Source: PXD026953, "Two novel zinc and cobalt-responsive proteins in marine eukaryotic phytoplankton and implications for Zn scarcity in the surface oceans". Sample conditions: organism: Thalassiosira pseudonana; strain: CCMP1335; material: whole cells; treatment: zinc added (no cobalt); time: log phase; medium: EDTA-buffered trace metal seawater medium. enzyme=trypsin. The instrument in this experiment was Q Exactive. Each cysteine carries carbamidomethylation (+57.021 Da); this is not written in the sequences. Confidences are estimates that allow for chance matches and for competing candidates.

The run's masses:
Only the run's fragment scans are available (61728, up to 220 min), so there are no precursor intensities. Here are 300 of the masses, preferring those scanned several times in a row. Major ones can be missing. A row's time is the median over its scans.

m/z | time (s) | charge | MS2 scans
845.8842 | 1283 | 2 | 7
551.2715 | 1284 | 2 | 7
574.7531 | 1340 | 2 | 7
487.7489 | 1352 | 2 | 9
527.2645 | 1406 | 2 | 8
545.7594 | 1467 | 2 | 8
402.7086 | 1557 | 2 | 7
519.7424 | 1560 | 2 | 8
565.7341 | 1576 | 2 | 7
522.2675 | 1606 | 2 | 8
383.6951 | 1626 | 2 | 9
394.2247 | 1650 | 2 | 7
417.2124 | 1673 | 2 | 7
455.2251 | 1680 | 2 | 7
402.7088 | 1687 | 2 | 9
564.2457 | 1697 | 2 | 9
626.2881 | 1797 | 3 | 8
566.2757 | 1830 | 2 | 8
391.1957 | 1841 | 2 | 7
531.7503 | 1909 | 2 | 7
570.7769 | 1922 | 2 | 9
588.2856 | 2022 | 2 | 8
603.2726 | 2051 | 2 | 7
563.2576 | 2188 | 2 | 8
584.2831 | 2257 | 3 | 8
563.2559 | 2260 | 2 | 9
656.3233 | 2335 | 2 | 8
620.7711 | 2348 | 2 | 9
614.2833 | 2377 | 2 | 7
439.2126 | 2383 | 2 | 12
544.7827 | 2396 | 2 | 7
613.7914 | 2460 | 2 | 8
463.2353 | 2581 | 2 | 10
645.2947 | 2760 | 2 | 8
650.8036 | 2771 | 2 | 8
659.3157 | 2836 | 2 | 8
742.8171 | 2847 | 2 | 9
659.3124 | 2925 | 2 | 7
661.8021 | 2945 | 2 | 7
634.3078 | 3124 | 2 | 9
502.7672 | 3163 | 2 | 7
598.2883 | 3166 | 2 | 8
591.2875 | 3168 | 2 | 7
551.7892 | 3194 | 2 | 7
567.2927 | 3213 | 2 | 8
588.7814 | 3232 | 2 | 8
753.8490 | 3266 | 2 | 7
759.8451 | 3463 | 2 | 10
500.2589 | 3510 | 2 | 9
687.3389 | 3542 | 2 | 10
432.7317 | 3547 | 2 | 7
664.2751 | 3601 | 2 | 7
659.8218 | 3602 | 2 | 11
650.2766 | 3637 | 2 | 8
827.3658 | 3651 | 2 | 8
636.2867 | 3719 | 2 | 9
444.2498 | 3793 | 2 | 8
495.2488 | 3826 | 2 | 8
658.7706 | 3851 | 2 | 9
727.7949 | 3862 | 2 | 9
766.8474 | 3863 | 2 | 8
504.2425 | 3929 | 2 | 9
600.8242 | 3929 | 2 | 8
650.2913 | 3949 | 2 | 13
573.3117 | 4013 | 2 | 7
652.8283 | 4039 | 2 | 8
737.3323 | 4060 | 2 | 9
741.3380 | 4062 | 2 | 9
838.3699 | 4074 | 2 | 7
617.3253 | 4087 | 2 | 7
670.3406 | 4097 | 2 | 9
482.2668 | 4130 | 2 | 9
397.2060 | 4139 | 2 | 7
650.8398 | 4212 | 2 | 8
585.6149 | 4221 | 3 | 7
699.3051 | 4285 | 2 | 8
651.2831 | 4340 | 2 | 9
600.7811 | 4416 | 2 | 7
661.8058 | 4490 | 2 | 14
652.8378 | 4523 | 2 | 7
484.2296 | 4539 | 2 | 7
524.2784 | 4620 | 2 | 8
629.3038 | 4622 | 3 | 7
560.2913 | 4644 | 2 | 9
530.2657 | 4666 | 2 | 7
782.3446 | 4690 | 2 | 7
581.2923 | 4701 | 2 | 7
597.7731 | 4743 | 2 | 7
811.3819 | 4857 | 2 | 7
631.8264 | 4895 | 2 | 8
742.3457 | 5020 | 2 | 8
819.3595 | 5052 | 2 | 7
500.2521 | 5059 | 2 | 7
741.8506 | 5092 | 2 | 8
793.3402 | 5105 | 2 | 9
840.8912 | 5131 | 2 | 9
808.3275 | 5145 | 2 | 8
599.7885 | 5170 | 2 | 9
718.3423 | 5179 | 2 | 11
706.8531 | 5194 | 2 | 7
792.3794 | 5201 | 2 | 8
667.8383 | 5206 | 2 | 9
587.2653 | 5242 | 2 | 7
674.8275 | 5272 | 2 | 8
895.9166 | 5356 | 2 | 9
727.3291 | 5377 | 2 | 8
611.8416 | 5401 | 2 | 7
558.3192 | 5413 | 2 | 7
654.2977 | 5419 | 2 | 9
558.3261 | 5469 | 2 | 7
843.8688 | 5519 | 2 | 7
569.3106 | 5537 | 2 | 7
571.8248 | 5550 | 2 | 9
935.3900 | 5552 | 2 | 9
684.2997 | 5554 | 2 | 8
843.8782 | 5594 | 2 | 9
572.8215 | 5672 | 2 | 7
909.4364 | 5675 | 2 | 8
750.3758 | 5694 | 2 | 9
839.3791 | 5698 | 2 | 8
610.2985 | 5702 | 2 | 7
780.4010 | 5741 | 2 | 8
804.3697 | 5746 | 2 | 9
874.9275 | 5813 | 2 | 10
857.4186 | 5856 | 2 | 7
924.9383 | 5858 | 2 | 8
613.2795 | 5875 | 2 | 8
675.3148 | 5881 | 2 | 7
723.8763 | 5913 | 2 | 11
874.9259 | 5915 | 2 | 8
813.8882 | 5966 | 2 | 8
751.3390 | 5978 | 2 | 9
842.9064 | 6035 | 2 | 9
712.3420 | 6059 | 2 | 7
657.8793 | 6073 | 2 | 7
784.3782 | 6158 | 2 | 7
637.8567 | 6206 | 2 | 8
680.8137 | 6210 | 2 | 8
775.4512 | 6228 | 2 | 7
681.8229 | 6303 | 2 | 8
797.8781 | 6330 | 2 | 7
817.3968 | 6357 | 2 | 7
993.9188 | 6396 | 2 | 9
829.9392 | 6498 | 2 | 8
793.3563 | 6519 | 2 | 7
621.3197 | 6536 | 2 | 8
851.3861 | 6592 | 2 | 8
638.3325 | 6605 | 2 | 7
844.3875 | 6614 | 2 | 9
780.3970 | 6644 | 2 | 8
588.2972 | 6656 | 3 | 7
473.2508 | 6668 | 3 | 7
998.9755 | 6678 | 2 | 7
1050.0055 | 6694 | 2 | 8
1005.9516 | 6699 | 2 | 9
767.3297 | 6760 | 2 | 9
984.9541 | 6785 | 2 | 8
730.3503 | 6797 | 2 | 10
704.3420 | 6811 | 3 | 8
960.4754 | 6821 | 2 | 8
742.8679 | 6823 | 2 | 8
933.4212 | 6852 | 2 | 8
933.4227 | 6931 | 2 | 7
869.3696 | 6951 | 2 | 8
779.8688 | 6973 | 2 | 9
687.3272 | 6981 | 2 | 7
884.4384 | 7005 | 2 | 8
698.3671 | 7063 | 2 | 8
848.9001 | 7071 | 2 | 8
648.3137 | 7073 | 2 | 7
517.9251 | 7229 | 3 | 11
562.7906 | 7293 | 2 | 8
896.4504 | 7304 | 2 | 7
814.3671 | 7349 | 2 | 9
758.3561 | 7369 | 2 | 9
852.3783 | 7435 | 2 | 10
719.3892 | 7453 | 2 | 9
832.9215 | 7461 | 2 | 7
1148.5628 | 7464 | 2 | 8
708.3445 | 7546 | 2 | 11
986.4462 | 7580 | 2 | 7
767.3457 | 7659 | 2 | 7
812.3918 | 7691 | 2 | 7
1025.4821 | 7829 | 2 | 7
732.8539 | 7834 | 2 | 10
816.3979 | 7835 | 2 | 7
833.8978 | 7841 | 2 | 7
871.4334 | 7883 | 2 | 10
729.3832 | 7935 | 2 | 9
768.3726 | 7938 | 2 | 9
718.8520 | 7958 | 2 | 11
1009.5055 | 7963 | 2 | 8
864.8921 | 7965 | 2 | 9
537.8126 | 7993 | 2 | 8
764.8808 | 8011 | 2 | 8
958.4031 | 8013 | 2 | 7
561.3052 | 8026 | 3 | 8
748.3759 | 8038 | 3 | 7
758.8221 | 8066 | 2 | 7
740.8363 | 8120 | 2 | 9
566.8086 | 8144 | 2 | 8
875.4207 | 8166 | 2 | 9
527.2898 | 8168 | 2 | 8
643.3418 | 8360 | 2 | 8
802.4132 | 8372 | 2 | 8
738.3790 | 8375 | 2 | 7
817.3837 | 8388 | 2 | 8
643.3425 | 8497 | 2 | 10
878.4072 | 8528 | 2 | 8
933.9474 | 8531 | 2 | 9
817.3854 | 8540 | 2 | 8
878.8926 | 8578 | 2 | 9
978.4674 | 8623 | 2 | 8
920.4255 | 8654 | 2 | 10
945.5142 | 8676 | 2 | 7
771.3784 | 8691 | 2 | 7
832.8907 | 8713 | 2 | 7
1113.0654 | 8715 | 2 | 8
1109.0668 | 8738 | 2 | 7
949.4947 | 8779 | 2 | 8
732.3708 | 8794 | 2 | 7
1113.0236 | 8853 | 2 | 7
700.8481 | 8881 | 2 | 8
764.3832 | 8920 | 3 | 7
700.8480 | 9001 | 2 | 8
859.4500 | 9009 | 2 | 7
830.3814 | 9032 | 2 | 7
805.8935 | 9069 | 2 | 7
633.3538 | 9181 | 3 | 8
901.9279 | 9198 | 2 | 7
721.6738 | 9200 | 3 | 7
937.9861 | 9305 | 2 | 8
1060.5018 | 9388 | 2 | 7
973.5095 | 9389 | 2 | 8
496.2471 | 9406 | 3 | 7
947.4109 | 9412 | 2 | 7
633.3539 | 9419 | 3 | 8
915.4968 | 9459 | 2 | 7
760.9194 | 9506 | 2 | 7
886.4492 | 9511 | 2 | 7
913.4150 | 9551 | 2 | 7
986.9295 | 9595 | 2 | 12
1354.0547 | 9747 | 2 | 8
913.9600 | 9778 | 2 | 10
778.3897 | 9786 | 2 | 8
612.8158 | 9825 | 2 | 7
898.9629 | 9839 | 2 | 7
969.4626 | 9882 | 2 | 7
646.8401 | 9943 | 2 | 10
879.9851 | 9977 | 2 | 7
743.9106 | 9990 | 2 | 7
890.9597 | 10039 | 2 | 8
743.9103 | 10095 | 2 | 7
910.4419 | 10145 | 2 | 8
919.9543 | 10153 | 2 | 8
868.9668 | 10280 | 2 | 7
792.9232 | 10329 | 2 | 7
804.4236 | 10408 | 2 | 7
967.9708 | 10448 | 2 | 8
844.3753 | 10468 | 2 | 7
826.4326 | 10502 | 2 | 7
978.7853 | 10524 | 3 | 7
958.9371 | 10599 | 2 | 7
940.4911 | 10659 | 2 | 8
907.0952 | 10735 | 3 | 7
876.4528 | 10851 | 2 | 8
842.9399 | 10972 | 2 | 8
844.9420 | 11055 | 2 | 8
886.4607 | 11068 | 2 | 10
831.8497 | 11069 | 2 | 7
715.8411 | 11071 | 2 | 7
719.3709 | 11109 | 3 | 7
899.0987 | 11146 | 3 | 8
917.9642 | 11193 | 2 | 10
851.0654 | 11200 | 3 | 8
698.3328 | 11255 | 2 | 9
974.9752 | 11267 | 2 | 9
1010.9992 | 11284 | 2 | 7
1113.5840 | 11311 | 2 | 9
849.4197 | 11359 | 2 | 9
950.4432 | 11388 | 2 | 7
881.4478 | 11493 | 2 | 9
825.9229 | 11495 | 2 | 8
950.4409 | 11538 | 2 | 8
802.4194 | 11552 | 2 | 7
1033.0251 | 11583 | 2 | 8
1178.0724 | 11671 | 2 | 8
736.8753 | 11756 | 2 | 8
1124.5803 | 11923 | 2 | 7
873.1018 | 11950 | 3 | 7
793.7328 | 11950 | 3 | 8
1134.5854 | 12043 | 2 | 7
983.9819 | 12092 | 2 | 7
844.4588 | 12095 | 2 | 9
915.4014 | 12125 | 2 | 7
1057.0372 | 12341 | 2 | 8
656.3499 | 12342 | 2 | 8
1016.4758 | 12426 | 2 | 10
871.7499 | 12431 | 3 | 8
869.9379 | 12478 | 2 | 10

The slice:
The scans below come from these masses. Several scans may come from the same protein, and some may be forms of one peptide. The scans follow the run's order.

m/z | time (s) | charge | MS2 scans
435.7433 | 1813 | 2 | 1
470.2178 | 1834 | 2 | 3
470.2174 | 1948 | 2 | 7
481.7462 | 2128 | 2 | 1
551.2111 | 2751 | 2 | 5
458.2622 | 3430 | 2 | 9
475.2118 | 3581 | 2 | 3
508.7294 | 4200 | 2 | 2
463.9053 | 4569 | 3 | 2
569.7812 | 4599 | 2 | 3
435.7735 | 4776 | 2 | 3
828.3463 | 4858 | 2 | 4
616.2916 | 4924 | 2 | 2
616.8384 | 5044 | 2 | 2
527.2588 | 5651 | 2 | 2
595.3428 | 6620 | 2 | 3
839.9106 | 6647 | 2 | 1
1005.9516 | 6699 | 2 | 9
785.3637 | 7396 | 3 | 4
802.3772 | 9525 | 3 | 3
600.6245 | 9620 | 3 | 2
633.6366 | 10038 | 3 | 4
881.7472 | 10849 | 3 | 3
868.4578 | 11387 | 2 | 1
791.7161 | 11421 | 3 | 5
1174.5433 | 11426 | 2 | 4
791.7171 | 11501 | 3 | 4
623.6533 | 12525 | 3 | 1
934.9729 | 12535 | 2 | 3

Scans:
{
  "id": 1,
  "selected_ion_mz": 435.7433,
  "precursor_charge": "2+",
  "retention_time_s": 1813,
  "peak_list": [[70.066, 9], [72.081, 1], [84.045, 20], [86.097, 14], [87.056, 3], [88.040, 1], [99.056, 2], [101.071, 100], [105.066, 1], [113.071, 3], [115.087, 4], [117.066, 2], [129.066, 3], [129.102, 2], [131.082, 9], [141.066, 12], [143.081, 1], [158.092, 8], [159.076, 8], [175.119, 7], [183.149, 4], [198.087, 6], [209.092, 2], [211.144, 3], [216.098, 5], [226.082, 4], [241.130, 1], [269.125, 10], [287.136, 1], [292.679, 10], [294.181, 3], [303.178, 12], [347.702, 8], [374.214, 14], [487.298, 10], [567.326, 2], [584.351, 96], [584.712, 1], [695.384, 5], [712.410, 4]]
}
First choice: ASQPLAGAR - 0.99
Interpreted peaks:
ion	m/z
y1	175.12
y3	303.18
y4	374.21
y5	487.30
y6	584.35
y6 2+	292.68
y7	712.41
b2	159.08
b3	287.14
y1-NH3	158.09
y6-NH3	567.33
y7-NH3	695.38
b2-H2O	141.07
b3-H2O	269.13
a2	131.08
int AG	129.07
int PL-CO	183.15
int SQ-H2O	198.09
int PL	211.14
int SQ	216.10
P immonium	70.07
Q-NH3 immonium	84.05
L/I immonium	86.10
Q immonium	101.07

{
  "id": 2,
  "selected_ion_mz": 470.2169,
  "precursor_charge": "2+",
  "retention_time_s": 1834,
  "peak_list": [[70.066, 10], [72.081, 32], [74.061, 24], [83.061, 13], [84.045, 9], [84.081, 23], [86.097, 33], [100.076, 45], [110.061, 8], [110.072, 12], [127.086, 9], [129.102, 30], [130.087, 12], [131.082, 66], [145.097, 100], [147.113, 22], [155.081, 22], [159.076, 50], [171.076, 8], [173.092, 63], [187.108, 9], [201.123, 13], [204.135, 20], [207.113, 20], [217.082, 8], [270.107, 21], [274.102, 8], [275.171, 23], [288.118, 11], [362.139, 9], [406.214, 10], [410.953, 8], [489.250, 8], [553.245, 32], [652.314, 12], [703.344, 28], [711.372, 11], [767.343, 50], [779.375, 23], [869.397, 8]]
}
First choice: ATDVM[+15.9949]MAGK - 0.90; alternatively ATDVMM[+15.9949]AGK - 0.05
Interpreted peaks (top candidate):
ion	m/z
y1	147.11
y2	204.14
y3	275.17
y4	406.21
y5	553.25
y6	652.31
y7	767.34
b2	173.09
b3	288.12
y1-H2O	129.10
y1-NH3	130.09
y2-NH3	187.11
y5-CH4SO	489.25
y7-CH4SO	703.34
b2-H2O	155.08
b3-H2O	270.11
a2	145.10
int TD	217.08
int DVM[+15.9949]	362.14
V immonium	72.08
T immonium	74.06
K-NH3 immonium	84.08

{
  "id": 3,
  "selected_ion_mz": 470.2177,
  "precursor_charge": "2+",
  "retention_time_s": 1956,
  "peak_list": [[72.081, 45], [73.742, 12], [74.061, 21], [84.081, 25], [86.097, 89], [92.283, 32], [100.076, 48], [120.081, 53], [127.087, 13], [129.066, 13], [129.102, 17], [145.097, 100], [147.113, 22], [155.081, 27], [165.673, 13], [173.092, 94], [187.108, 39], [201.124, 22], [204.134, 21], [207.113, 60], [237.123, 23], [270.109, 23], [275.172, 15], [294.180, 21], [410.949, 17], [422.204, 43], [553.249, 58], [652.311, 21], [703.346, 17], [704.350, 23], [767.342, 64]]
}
The same precursor as scan 2, but 2 min later. A modification may sit on another residue here, which would move the fragments between the two sites. The peaks in common include scan 2's b2, y1, y2, y3, y5, y6 and y7.
First choice: ATDVMM[+15.9949]AGK - 0.90; alternatively ATDVM[+15.9949]MAGK - 0.10
Interpreted peaks (top candidate):
ion	m/z
y1	147.11
y2	204.13
y3	275.17
y4	422.20
y5	553.25
y6	652.31
y7	767.34
b2	173.09
y1-H2O	129.10
y2-NH3	187.11
y7-CH4SO	703.35
b2-H2O	155.08
b3-H2O	270.11
a2	145.10
int AG	129.07
V immonium	72.08
T immonium	74.06
K-NH3 immonium	84.08

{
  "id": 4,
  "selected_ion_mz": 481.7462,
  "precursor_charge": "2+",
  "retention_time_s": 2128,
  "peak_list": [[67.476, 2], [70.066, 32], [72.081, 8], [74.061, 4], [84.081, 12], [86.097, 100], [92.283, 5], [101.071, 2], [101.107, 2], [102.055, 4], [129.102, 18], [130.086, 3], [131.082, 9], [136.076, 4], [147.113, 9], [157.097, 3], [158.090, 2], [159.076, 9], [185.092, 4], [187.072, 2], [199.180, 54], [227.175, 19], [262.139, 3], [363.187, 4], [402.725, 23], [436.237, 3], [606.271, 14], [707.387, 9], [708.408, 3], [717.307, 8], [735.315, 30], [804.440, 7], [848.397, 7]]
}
First choice: LLEGGETDK selected as M+1 - 0.99
Interpreted peaks:
ion	m/z
y1	147.11
y2	262.14
y3	363.19
y6	606.27
y7	735.32
y8	848.40
b2	227.18
y1-H2O	129.10
y1-NH3	130.09
y7-H2O	717.31
a2	199.18
int EG-CO	159.08
int EG	187.07
T immonium	74.06
K-NH3 immonium	84.08
L/I immonium	86.10
K immonium	101.11
E immonium	102.06

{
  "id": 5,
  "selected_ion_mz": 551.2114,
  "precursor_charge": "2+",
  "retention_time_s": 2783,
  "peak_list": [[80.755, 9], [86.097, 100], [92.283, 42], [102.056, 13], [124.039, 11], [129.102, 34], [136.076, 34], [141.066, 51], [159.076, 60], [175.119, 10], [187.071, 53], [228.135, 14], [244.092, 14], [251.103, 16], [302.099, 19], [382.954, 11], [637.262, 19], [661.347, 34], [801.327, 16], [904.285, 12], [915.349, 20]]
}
First choice: GEDYDESMR - 0.99
Interpreted peaks:
ion	m/z
y1	175.12
y5	637.26
y7	915.35
b2	187.07
b3	302.10
a2	159.08
E immonium	102.06
Y immonium	136.08

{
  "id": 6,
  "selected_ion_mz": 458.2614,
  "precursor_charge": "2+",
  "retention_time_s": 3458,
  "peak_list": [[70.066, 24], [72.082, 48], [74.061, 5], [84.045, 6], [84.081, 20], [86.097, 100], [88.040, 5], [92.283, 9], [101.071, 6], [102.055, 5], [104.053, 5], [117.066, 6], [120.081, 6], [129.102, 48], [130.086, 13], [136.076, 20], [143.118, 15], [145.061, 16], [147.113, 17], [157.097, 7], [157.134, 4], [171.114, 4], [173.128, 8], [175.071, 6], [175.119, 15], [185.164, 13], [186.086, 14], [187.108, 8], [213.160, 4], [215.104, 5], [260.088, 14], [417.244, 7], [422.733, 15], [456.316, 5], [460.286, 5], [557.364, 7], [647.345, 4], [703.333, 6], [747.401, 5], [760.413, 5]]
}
First choice: SGDVTPLVK - 0.90
Interpreted peaks:
ion	m/z
y1	147.11
y4	456.32
y5	557.36
b2	145.06
b3	260.09
y1-H2O	129.10
y1-NH3	130.09
a2	117.07
int LV-CO	185.16
int DV-CO	187.11
int LV	213.16
int DV	215.10
P immonium	70.07
V immonium	72.08
T immonium	74.06
K-NH3 immonium	84.08
L/I immonium	86.10
D immonium	88.04

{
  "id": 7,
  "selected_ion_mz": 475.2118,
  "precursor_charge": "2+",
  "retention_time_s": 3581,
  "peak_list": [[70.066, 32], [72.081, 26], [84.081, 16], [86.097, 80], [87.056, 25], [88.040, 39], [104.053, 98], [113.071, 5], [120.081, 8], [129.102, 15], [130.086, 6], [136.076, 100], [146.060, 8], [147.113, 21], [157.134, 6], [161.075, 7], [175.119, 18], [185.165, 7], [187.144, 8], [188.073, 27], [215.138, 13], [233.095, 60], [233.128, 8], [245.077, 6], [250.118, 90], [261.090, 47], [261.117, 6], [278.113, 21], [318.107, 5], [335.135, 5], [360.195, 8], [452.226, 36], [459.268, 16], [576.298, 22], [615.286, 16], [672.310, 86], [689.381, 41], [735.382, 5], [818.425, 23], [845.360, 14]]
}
First choice: NYGYGGYR - 0.95
Interpreted peaks:
ion	m/z
y1	175.12
y4	452.23
y5	615.29
y6	672.31
b2	278.11
b3	335.14
b3-NH3	318.11
a1	87.06
a2	250.12
Y immonium	136.08

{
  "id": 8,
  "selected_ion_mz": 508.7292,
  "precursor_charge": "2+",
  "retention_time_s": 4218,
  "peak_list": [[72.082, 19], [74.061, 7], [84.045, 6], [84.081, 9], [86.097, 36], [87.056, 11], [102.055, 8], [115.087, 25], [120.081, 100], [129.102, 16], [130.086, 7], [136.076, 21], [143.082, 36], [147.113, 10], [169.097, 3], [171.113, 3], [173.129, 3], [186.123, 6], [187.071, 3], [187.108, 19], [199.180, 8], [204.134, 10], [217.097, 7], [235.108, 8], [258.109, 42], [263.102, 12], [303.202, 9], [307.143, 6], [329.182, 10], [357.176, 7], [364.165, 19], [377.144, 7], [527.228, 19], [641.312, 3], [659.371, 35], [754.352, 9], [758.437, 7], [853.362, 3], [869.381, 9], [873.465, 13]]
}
First choice: FDNLYGCK - 0.99
Interpreted peaks:
ion	m/z
y1	147.11
y2	307.14
y3	364.17
y4	527.23
y6	754.35
y7	869.38
b2	263.10
b3	377.14
y1-H2O	129.10
y1-NH3	130.09
a2	235.11
K-NH3 immonium	84.08
L/I immonium	86.10
N immonium	87.06
F immonium	120.08
Y immonium	136.08
Likely also present: AADVGADLVGK (2+), giving b2 143.08, y2 204.13, b3 258.11, y3 303.20, b4 357.18, y7 659.37, y8 758.44, y9 873.47

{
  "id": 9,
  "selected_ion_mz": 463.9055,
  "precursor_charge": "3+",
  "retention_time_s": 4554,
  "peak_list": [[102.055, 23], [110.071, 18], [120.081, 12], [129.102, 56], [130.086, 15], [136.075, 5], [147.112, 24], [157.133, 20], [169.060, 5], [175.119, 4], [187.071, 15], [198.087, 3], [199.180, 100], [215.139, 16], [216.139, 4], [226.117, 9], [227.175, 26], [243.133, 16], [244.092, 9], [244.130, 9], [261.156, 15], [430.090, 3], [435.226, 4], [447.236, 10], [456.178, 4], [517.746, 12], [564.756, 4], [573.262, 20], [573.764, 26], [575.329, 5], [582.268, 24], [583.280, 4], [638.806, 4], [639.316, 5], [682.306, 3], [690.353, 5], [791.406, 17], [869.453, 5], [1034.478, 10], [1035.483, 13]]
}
First choice: LLEGGETDKWNK - 0.99
Interpreted peaks:
ion	m/z
y1	147.11
y2	261.16
y3	447.24
y4	575.33
y5	690.35
y6	791.41
y9	1034.48
y9 2+	517.75
y10 2+	582.27
y11 2+	638.81
b2	227.18
y1-H2O	129.10
y1-NH3	130.09
y2-NH3	244.13
y10-H2O 2+	573.26
y10-NH3 2+	573.76
a2	199.18
int EG-H2O	169.06
int EG	187.07
int LE-CO	215.14
int LE	243.13
int EGG	244.09
E immonium	102.06
y9 M+1	1035.48

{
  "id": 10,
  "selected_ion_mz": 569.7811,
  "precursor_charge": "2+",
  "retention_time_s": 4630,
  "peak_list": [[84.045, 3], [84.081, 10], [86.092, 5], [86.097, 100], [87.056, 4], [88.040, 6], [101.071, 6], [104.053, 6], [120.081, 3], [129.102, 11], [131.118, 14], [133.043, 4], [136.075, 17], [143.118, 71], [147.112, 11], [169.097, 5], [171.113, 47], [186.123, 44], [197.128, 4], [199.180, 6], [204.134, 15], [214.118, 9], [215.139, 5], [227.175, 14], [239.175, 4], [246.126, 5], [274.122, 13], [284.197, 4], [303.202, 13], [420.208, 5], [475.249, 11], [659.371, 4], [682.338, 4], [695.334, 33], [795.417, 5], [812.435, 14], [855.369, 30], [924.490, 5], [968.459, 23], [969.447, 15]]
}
First choice: AVICGYGDVGK - 0.99
Interpreted peaks:
ion	m/z
y1	147.11
y2	204.13
y3	303.20
y5	475.25
y7	695.33
y8	855.37
b2	171.11
b3	284.20
y1-H2O	129.10
y2-H2O	186.12
a2	143.12
int IC-CO	246.13
int IC	274.12
K-NH3 immonium	84.08
L/I immonium	86.10
D immonium	88.04
C(cam) immonium	133.04
Y immonium	136.08

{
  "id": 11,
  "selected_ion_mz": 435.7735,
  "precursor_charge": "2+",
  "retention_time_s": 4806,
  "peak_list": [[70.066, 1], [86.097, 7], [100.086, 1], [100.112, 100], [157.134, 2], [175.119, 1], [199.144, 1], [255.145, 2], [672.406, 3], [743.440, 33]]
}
First choice: VVTVPLSR - 0.90
Interpreted peaks:
ion	m/z
y1	175.12
y6	672.41
b2	199.14
P immonium	70.07
L/I immonium	86.10

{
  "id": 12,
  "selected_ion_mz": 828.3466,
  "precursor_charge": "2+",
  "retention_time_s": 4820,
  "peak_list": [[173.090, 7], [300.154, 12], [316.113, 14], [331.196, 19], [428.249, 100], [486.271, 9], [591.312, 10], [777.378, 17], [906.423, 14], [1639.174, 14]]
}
First choice: AEDM[+15.9949]TWEGEYPPSK - 0.70; alternatively AEDMTW[+15.9949]EGEYPPSK - 0.20
Interpreted peaks (top candidate):
ion	m/z
y3	331.20
y4	428.25
y5	591.31
y7	777.38
y8	906.42
b3	316.11
a2	173.09

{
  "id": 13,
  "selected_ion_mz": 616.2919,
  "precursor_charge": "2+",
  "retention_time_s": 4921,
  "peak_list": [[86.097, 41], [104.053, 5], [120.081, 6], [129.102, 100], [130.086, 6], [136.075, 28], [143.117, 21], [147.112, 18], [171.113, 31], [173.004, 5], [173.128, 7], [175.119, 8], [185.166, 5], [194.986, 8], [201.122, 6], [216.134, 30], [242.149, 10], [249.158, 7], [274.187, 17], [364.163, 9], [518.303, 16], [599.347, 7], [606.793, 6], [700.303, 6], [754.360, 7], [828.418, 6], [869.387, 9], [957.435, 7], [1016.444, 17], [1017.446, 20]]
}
Compared with scan 8, this peptide measures about 215.13 Da heavier. The peaks in common include scan 8's y1, y3, y6 and y7.
First choice: SKFDNLYGCK - 0.99
Interpreted peaks:
ion	m/z
y1	147.11
y3	364.16
y6	754.36
y7	869.39
y8	1016.44
b2	216.13
y1-H2O	129.10
y1-NH3	130.09
L/I immonium	86.10
F immonium	120.08
Y immonium	136.08
y8 M+1	1017.45

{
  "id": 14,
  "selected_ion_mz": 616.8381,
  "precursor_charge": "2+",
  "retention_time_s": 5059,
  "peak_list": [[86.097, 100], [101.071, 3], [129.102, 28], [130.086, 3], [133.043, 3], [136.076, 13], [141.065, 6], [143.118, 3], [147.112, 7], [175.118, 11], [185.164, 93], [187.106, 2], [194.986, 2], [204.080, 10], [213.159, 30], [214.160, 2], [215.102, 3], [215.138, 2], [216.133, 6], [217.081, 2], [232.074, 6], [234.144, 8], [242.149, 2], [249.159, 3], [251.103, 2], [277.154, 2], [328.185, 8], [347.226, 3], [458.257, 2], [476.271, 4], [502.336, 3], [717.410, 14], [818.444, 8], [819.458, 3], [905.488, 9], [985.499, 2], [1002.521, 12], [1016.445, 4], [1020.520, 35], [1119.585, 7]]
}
First choice: IVDSTGALEISK - 0.99
Interpreted peaks:
ion	m/z
y1	147.11
y2	234.14
y3	347.23
y4	476.27
y7	717.41
y9	905.49
y10	1020.52
y11	1119.59
b2	213.16
b3	328.19
y1-H2O	129.10
y1-NH3	130.09
y2-H2O	216.13
y4-H2O	458.26
y10-H2O	1002.52
a2	185.16
int VD-CO	187.11
int VD	215.10
int GAL	242.15
L/I immonium	86.10

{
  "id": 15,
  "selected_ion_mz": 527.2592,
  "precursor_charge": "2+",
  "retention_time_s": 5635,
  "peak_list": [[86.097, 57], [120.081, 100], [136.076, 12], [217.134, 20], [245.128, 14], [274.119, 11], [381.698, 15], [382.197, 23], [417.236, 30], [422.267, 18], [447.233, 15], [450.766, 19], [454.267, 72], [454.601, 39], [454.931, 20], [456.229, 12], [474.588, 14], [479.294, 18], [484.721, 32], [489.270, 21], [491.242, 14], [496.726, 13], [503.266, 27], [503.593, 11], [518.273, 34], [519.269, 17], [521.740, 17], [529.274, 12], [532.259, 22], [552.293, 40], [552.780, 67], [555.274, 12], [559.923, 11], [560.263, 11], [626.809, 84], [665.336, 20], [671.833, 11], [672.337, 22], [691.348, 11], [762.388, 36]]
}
First choice: GSFPFAANSR - 0.90
Interpreted peaks:
ion	m/z
y4	447.23
y5	518.27
y6	665.34
y7	762.39
y7 2+	381.70
b3-H2O	274.12
F immonium	120.08

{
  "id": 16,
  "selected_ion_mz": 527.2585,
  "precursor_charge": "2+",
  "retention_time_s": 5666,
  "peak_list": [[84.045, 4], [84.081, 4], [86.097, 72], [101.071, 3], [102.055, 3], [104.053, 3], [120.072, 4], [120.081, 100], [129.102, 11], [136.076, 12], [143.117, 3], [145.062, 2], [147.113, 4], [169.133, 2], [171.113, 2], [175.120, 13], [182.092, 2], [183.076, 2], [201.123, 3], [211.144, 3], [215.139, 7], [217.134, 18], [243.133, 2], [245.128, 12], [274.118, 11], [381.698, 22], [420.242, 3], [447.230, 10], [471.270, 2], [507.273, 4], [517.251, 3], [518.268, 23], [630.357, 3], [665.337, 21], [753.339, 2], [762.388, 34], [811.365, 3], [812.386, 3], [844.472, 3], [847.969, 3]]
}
The same precursor as scan 15. The peaks in common include that scan's y4, y5, y6, y7 and y7 2+.
First choice: GSFPFAANSR - 0.99
Interpreted peaks:
ion	m/z
y1	175.12
y4	447.23
y5	518.27
y6	665.34
y7	762.39
y7 2+	381.70
b2	145.06
b3-H2O	274.12
int FP-CO	217.13
int FP	245.13
F immonium	120.08

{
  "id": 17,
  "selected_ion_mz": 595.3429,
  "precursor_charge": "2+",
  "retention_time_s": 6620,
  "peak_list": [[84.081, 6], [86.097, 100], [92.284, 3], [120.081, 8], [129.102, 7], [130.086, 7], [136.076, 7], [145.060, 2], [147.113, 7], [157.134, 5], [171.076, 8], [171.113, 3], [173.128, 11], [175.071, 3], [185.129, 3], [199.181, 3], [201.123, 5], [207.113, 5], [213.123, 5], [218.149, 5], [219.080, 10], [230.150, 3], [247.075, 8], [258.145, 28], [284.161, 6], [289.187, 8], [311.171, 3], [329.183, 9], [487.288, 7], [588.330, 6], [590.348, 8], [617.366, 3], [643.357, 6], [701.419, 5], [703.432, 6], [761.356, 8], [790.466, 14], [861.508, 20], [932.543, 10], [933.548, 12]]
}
First choice: KEASTDKLVAK - 0.60
Interpreted peaks:
ion	m/z
y1	147.11
y2	218.15
y8	861.51
y9	932.54
b2	258.15
b3	329.18
y1-H2O	129.10
y1-NH3	130.09
y2-NH3	201.12
b3-H2O	311.17
a2	230.15
int VA	171.11
K-NH3 immonium	84.08
L/I immonium	86.10

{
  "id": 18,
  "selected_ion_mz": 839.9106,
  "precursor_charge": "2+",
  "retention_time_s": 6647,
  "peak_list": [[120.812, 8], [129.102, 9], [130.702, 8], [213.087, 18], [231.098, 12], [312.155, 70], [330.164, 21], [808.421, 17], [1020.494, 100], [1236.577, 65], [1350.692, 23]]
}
First choice: ETVLSEPDTVEFGQK - 0.90
Interpreted peaks:
ion	m/z
y7	808.42
y9	1020.49
y11	1236.58
b2	231.10
b3	330.16
y1-H2O	129.10
b2-H2O	213.09
b3-H2O	312.16

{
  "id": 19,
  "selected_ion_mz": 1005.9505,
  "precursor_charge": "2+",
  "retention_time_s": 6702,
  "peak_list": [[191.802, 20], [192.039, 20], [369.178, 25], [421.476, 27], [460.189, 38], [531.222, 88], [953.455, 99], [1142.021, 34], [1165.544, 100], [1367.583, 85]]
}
First choice: DLCAAISDPDPSDGVYTSK - 0.90
Interpreted peaks:
ion	m/z
y9	953.46
y11	1165.54
y13	1367.58
b4	460.19
b5	531.22

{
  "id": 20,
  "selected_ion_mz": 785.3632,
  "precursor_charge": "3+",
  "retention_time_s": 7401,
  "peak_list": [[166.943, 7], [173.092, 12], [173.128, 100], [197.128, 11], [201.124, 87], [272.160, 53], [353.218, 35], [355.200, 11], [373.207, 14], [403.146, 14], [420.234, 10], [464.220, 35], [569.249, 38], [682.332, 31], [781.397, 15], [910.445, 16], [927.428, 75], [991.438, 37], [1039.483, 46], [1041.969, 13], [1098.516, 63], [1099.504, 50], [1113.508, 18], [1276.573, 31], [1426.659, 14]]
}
First choice: SLATPVGTGMYYADPSEGHCLK - 0.90
Interpreted peaks:
ion	m/z
y3	420.23
y8	927.43
y8 2+	464.22
y10	1113.51
y11	1276.57
y18 2+	991.44
y19 2+	1041.97
b2	201.12
b3	272.16
b4	373.21
b4-H2O	355.20
a2	173.13
int AT	173.09
int PV	197.13

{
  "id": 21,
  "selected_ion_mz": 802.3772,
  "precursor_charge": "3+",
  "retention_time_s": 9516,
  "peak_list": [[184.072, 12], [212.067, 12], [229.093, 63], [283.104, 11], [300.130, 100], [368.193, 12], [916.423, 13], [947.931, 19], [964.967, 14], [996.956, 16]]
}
First choice: NNAIVGNIGHFDNEIDM[+15.9949]AGLM[+15.9949]K - 0.60
Interpreted peaks:
ion	m/z
y18 2+	996.96
b2	229.09
b3	300.13
y18-CH4SO 2+	964.97
b2-NH3	212.07
b3-NH3	283.10

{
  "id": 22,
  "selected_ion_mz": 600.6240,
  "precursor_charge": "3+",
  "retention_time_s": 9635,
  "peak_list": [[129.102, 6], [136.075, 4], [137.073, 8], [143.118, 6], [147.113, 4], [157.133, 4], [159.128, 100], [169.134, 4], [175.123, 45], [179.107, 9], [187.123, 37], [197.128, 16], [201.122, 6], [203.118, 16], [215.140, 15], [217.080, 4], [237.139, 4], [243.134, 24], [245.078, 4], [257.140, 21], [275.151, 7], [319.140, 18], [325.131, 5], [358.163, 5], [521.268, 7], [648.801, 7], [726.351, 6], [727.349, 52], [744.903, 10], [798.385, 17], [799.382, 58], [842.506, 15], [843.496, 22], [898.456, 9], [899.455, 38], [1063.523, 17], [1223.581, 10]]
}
First choice: unknown

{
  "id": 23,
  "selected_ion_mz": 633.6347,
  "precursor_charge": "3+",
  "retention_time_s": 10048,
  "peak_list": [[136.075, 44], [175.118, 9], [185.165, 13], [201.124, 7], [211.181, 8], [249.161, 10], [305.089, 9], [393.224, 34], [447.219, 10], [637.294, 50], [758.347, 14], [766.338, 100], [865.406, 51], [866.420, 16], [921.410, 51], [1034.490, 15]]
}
First choice: GSCKPDLYLVEEDFAR - 0.99
Interpreted peaks:
ion	m/z
y1	175.12
y3	393.22
y5	637.29
y6	766.34
y7	865.41
b3	305.09
b7	758.35
b8	921.41
b9	1034.49
Y immonium	136.08

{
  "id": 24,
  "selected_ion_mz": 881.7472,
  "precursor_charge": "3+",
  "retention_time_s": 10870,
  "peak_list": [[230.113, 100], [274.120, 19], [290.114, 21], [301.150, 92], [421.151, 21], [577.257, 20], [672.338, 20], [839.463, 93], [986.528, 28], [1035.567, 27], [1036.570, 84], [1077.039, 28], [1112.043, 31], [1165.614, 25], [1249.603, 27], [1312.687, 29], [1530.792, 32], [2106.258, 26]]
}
First choice: SWM[+15.9949]AAQDQPHENFVFPEEVLPR - 0.60
Interpreted peaks:
ion	m/z
y7	839.46
y8	986.53
y19 2+	1112.04
b2	274.12
b3	421.15
int M[+15.9949]AA	290.11

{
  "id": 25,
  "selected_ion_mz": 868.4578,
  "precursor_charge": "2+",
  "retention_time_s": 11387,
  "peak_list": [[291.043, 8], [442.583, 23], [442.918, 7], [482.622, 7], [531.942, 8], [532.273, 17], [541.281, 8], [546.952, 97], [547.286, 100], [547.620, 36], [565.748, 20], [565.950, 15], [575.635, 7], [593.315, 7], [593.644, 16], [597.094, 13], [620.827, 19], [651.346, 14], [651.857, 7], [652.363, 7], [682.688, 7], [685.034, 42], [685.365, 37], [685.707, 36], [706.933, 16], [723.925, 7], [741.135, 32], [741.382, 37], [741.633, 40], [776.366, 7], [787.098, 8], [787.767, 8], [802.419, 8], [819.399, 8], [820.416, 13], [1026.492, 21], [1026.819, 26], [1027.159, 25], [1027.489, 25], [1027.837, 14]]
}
First choice: none found

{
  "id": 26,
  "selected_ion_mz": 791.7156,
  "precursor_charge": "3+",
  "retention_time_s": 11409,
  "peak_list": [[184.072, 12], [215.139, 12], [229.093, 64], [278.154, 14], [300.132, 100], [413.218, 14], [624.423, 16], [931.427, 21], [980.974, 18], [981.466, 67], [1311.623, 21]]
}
First choice: NNAIVGNIGHFDNEIDMAGLMK - 0.60
Interpreted peaks:
ion	m/z
y2	278.15
y17 2+	931.43
y18 2+	980.97
b2	229.09
b3	300.13
b4	413.22

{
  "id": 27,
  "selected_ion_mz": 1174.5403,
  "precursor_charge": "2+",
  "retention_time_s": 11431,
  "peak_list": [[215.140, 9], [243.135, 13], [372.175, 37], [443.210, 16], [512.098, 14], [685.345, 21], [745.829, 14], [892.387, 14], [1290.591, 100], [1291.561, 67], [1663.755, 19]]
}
First choice: EIEIAEIEMPGLMNCVEENK - 0.90
Interpreted peaks:
ion	m/z
y7	892.39
y11	1290.59
y14	1663.76
b2	243.14
b3	372.18
b6	685.35
a2	215.14

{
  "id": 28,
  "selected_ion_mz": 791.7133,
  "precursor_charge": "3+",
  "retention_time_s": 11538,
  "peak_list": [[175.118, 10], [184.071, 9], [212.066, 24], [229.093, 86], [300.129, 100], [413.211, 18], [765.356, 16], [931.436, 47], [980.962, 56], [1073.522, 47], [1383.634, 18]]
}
First choice: NNAIVGNIGHFDNEIDMAGLMK - 0.90
Interpreted peaks:
ion	m/z
y7	765.36
y12	1383.63
y17 2+	931.44
y18 2+	980.96
b2	229.09
b3	300.13
b4	413.21
b2-NH3	212.07

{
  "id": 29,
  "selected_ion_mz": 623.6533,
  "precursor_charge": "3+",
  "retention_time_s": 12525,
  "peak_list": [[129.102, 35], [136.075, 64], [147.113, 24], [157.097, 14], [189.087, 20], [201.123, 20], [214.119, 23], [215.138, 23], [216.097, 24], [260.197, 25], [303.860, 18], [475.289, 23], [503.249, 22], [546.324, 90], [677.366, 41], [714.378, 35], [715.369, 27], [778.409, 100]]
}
First choice: TSTNVEQAFLTMASQIK - 0.99
Interpreted peaks:
ion	m/z
y1	147.11
y2	260.20
y4	475.29
y5	546.32
y6	677.37
y7	778.41
b2	189.09
b5	503.25
y1-H2O	129.10
int NV	214.12
int LT	215.14
int TN	216.10

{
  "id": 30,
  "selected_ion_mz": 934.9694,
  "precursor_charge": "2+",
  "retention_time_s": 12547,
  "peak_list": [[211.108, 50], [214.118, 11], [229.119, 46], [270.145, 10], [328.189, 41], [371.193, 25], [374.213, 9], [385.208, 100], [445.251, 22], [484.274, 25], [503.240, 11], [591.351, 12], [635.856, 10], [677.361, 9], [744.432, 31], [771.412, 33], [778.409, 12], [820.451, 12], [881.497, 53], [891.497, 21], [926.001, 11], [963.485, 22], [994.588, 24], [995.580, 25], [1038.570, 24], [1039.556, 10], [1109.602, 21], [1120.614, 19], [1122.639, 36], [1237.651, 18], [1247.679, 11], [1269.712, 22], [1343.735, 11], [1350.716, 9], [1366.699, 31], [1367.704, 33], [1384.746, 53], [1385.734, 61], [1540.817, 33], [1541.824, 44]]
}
The same neutral mass as scan 29, at another charge and at about the same time. The peaks in common include that scan's b5, y6 and y7.
First choice: TSTNVEQAFLTMASQIK - 0.90
Interpreted peaks:
ion	m/z
y6	677.36
y7	778.41
y8	891.50
y9	1038.57
y10	1109.60
y11	1237.65
y12	1366.70
b5	503.24
y12 M+1	1367.70

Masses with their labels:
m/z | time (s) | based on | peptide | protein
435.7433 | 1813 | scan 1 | ASQPLAGAR | AHC3
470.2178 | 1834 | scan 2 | ATDVM[+15.9949]MAGK (site uncertain) | AHC3
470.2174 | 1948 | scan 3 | ATDVMM[+15.9949]AGK (site uncertain) | AHC3
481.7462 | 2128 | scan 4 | LLEGGETDK selected as M+1 | AHC3
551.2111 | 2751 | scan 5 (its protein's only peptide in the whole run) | GEDYDESMR | Aminoglycoside phosphotransferase domain-containing protein (B8CG92) (rests on one peptide)
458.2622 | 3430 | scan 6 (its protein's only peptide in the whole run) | SGDVTPLVK | Threonine synthase (B8CBR8) (rests on one peptide)
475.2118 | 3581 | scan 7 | NYGYGGYR | Uncharacterized protein (B8CBZ6)
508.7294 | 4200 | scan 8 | FDNLYGCK | AHC3
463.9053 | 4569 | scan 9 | LLEGGETDKWNK | AHC3
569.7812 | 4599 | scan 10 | AVICGYGDVGK | AHC3
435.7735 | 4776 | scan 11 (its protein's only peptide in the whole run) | VVTVPLSR | Uncharacterized protein (A0A7S3V6R3) (rests on one peptide)
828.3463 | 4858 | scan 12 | AEDM[+15.9949]TWEGEYPPSK (site uncertain) | Uncharacterized protein (B8BRQ8)
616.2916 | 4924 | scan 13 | SKFDNLYGCK | AHC3
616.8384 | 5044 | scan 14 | IVDSTGALEISK | LPD
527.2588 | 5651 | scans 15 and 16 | GSFPFAANSR | LPD
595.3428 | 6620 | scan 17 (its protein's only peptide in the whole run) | KEASTDKLVAK (uncertain) | SUN domain-containing protein (B8CB42), if the peptide is right (rests on one peptide)
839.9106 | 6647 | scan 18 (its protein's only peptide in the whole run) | ETVLSEPDTVEFGQK | Uncharacterized protein (B8C5N8) (rests on one peptide)
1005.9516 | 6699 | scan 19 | DLCAAISDPDPSDGVYTSK | Copper induced cell-surface protein (B8CAV0)
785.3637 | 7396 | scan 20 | SLATPVGTGMYYADPSEGHCLK | Copper induced cell-surface protein (B8CAV0)
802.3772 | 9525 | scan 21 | NNAIVGNIGHFDNEIDM[+15.9949]AGLM[+15.9949]K (uncertain) | AHC3, if the peptide is right
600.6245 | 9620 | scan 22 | unassigned | -
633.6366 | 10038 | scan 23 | GSCKPDLYLVEEDFAR | Uncharacterized protein (B8CBZ6)
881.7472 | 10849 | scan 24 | SWM[+15.9949]AAQDQPHENFVFPEEVLPR (uncertain) | psbD, if the peptide is right
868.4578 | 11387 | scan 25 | unassigned | -
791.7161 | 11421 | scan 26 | NNAIVGNIGHFDNEIDMAGLMK (uncertain) | AHC3, if the peptide is right
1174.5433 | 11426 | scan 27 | EIEIAEIEMPGLMNCVEENK | AHC3
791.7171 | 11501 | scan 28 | NNAIVGNIGHFDNEIDMAGLMK | AHC3
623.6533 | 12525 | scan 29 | TSTNVEQAFLTMASQIK | Ypt1-like rab-type small G protein (B8C362)
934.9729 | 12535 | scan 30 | TSTNVEQAFLTMASQIK | Ypt1-like rab-type small G protein (B8C362)

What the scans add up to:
- Scans 1, 2, 3, 4, 8, 9, 10, 13, 27 and 28: 9 peptides of Adenosylhomocysteinase (AHC3, B8C553, Thalassiosira pseudonana). These scans cover residues 20-48, 181-192, 234-243, 253-261, 263-273 and 339-360 of its 481 residues. Scans 21 and 26 may belong here too.
- Scans 7 and 23: 2 peptides of Uncharacterized protein (THAPSDRAFT_24760, B8CBZ6, Thalassiosira pseudonana). These scans cover residues 64-71 and 75-90 of its 208 residues.
- Scans 14, 15 and 16: 2 peptides of Dihydrolipoyl dehydrogenase (LPD, B8LBI2, Thalassiosira pseudonana). These scans cover residues 162-173 and 379-388 of its 470 residues.
- Scans 19 and 20: 2 peptides of Copper induced cell-surface protein (THAPSDRAFT_24571, B8CAV0, Thalassiosira pseudonana). These scans cover residues 105-126 and 457-475 of its 602 residues.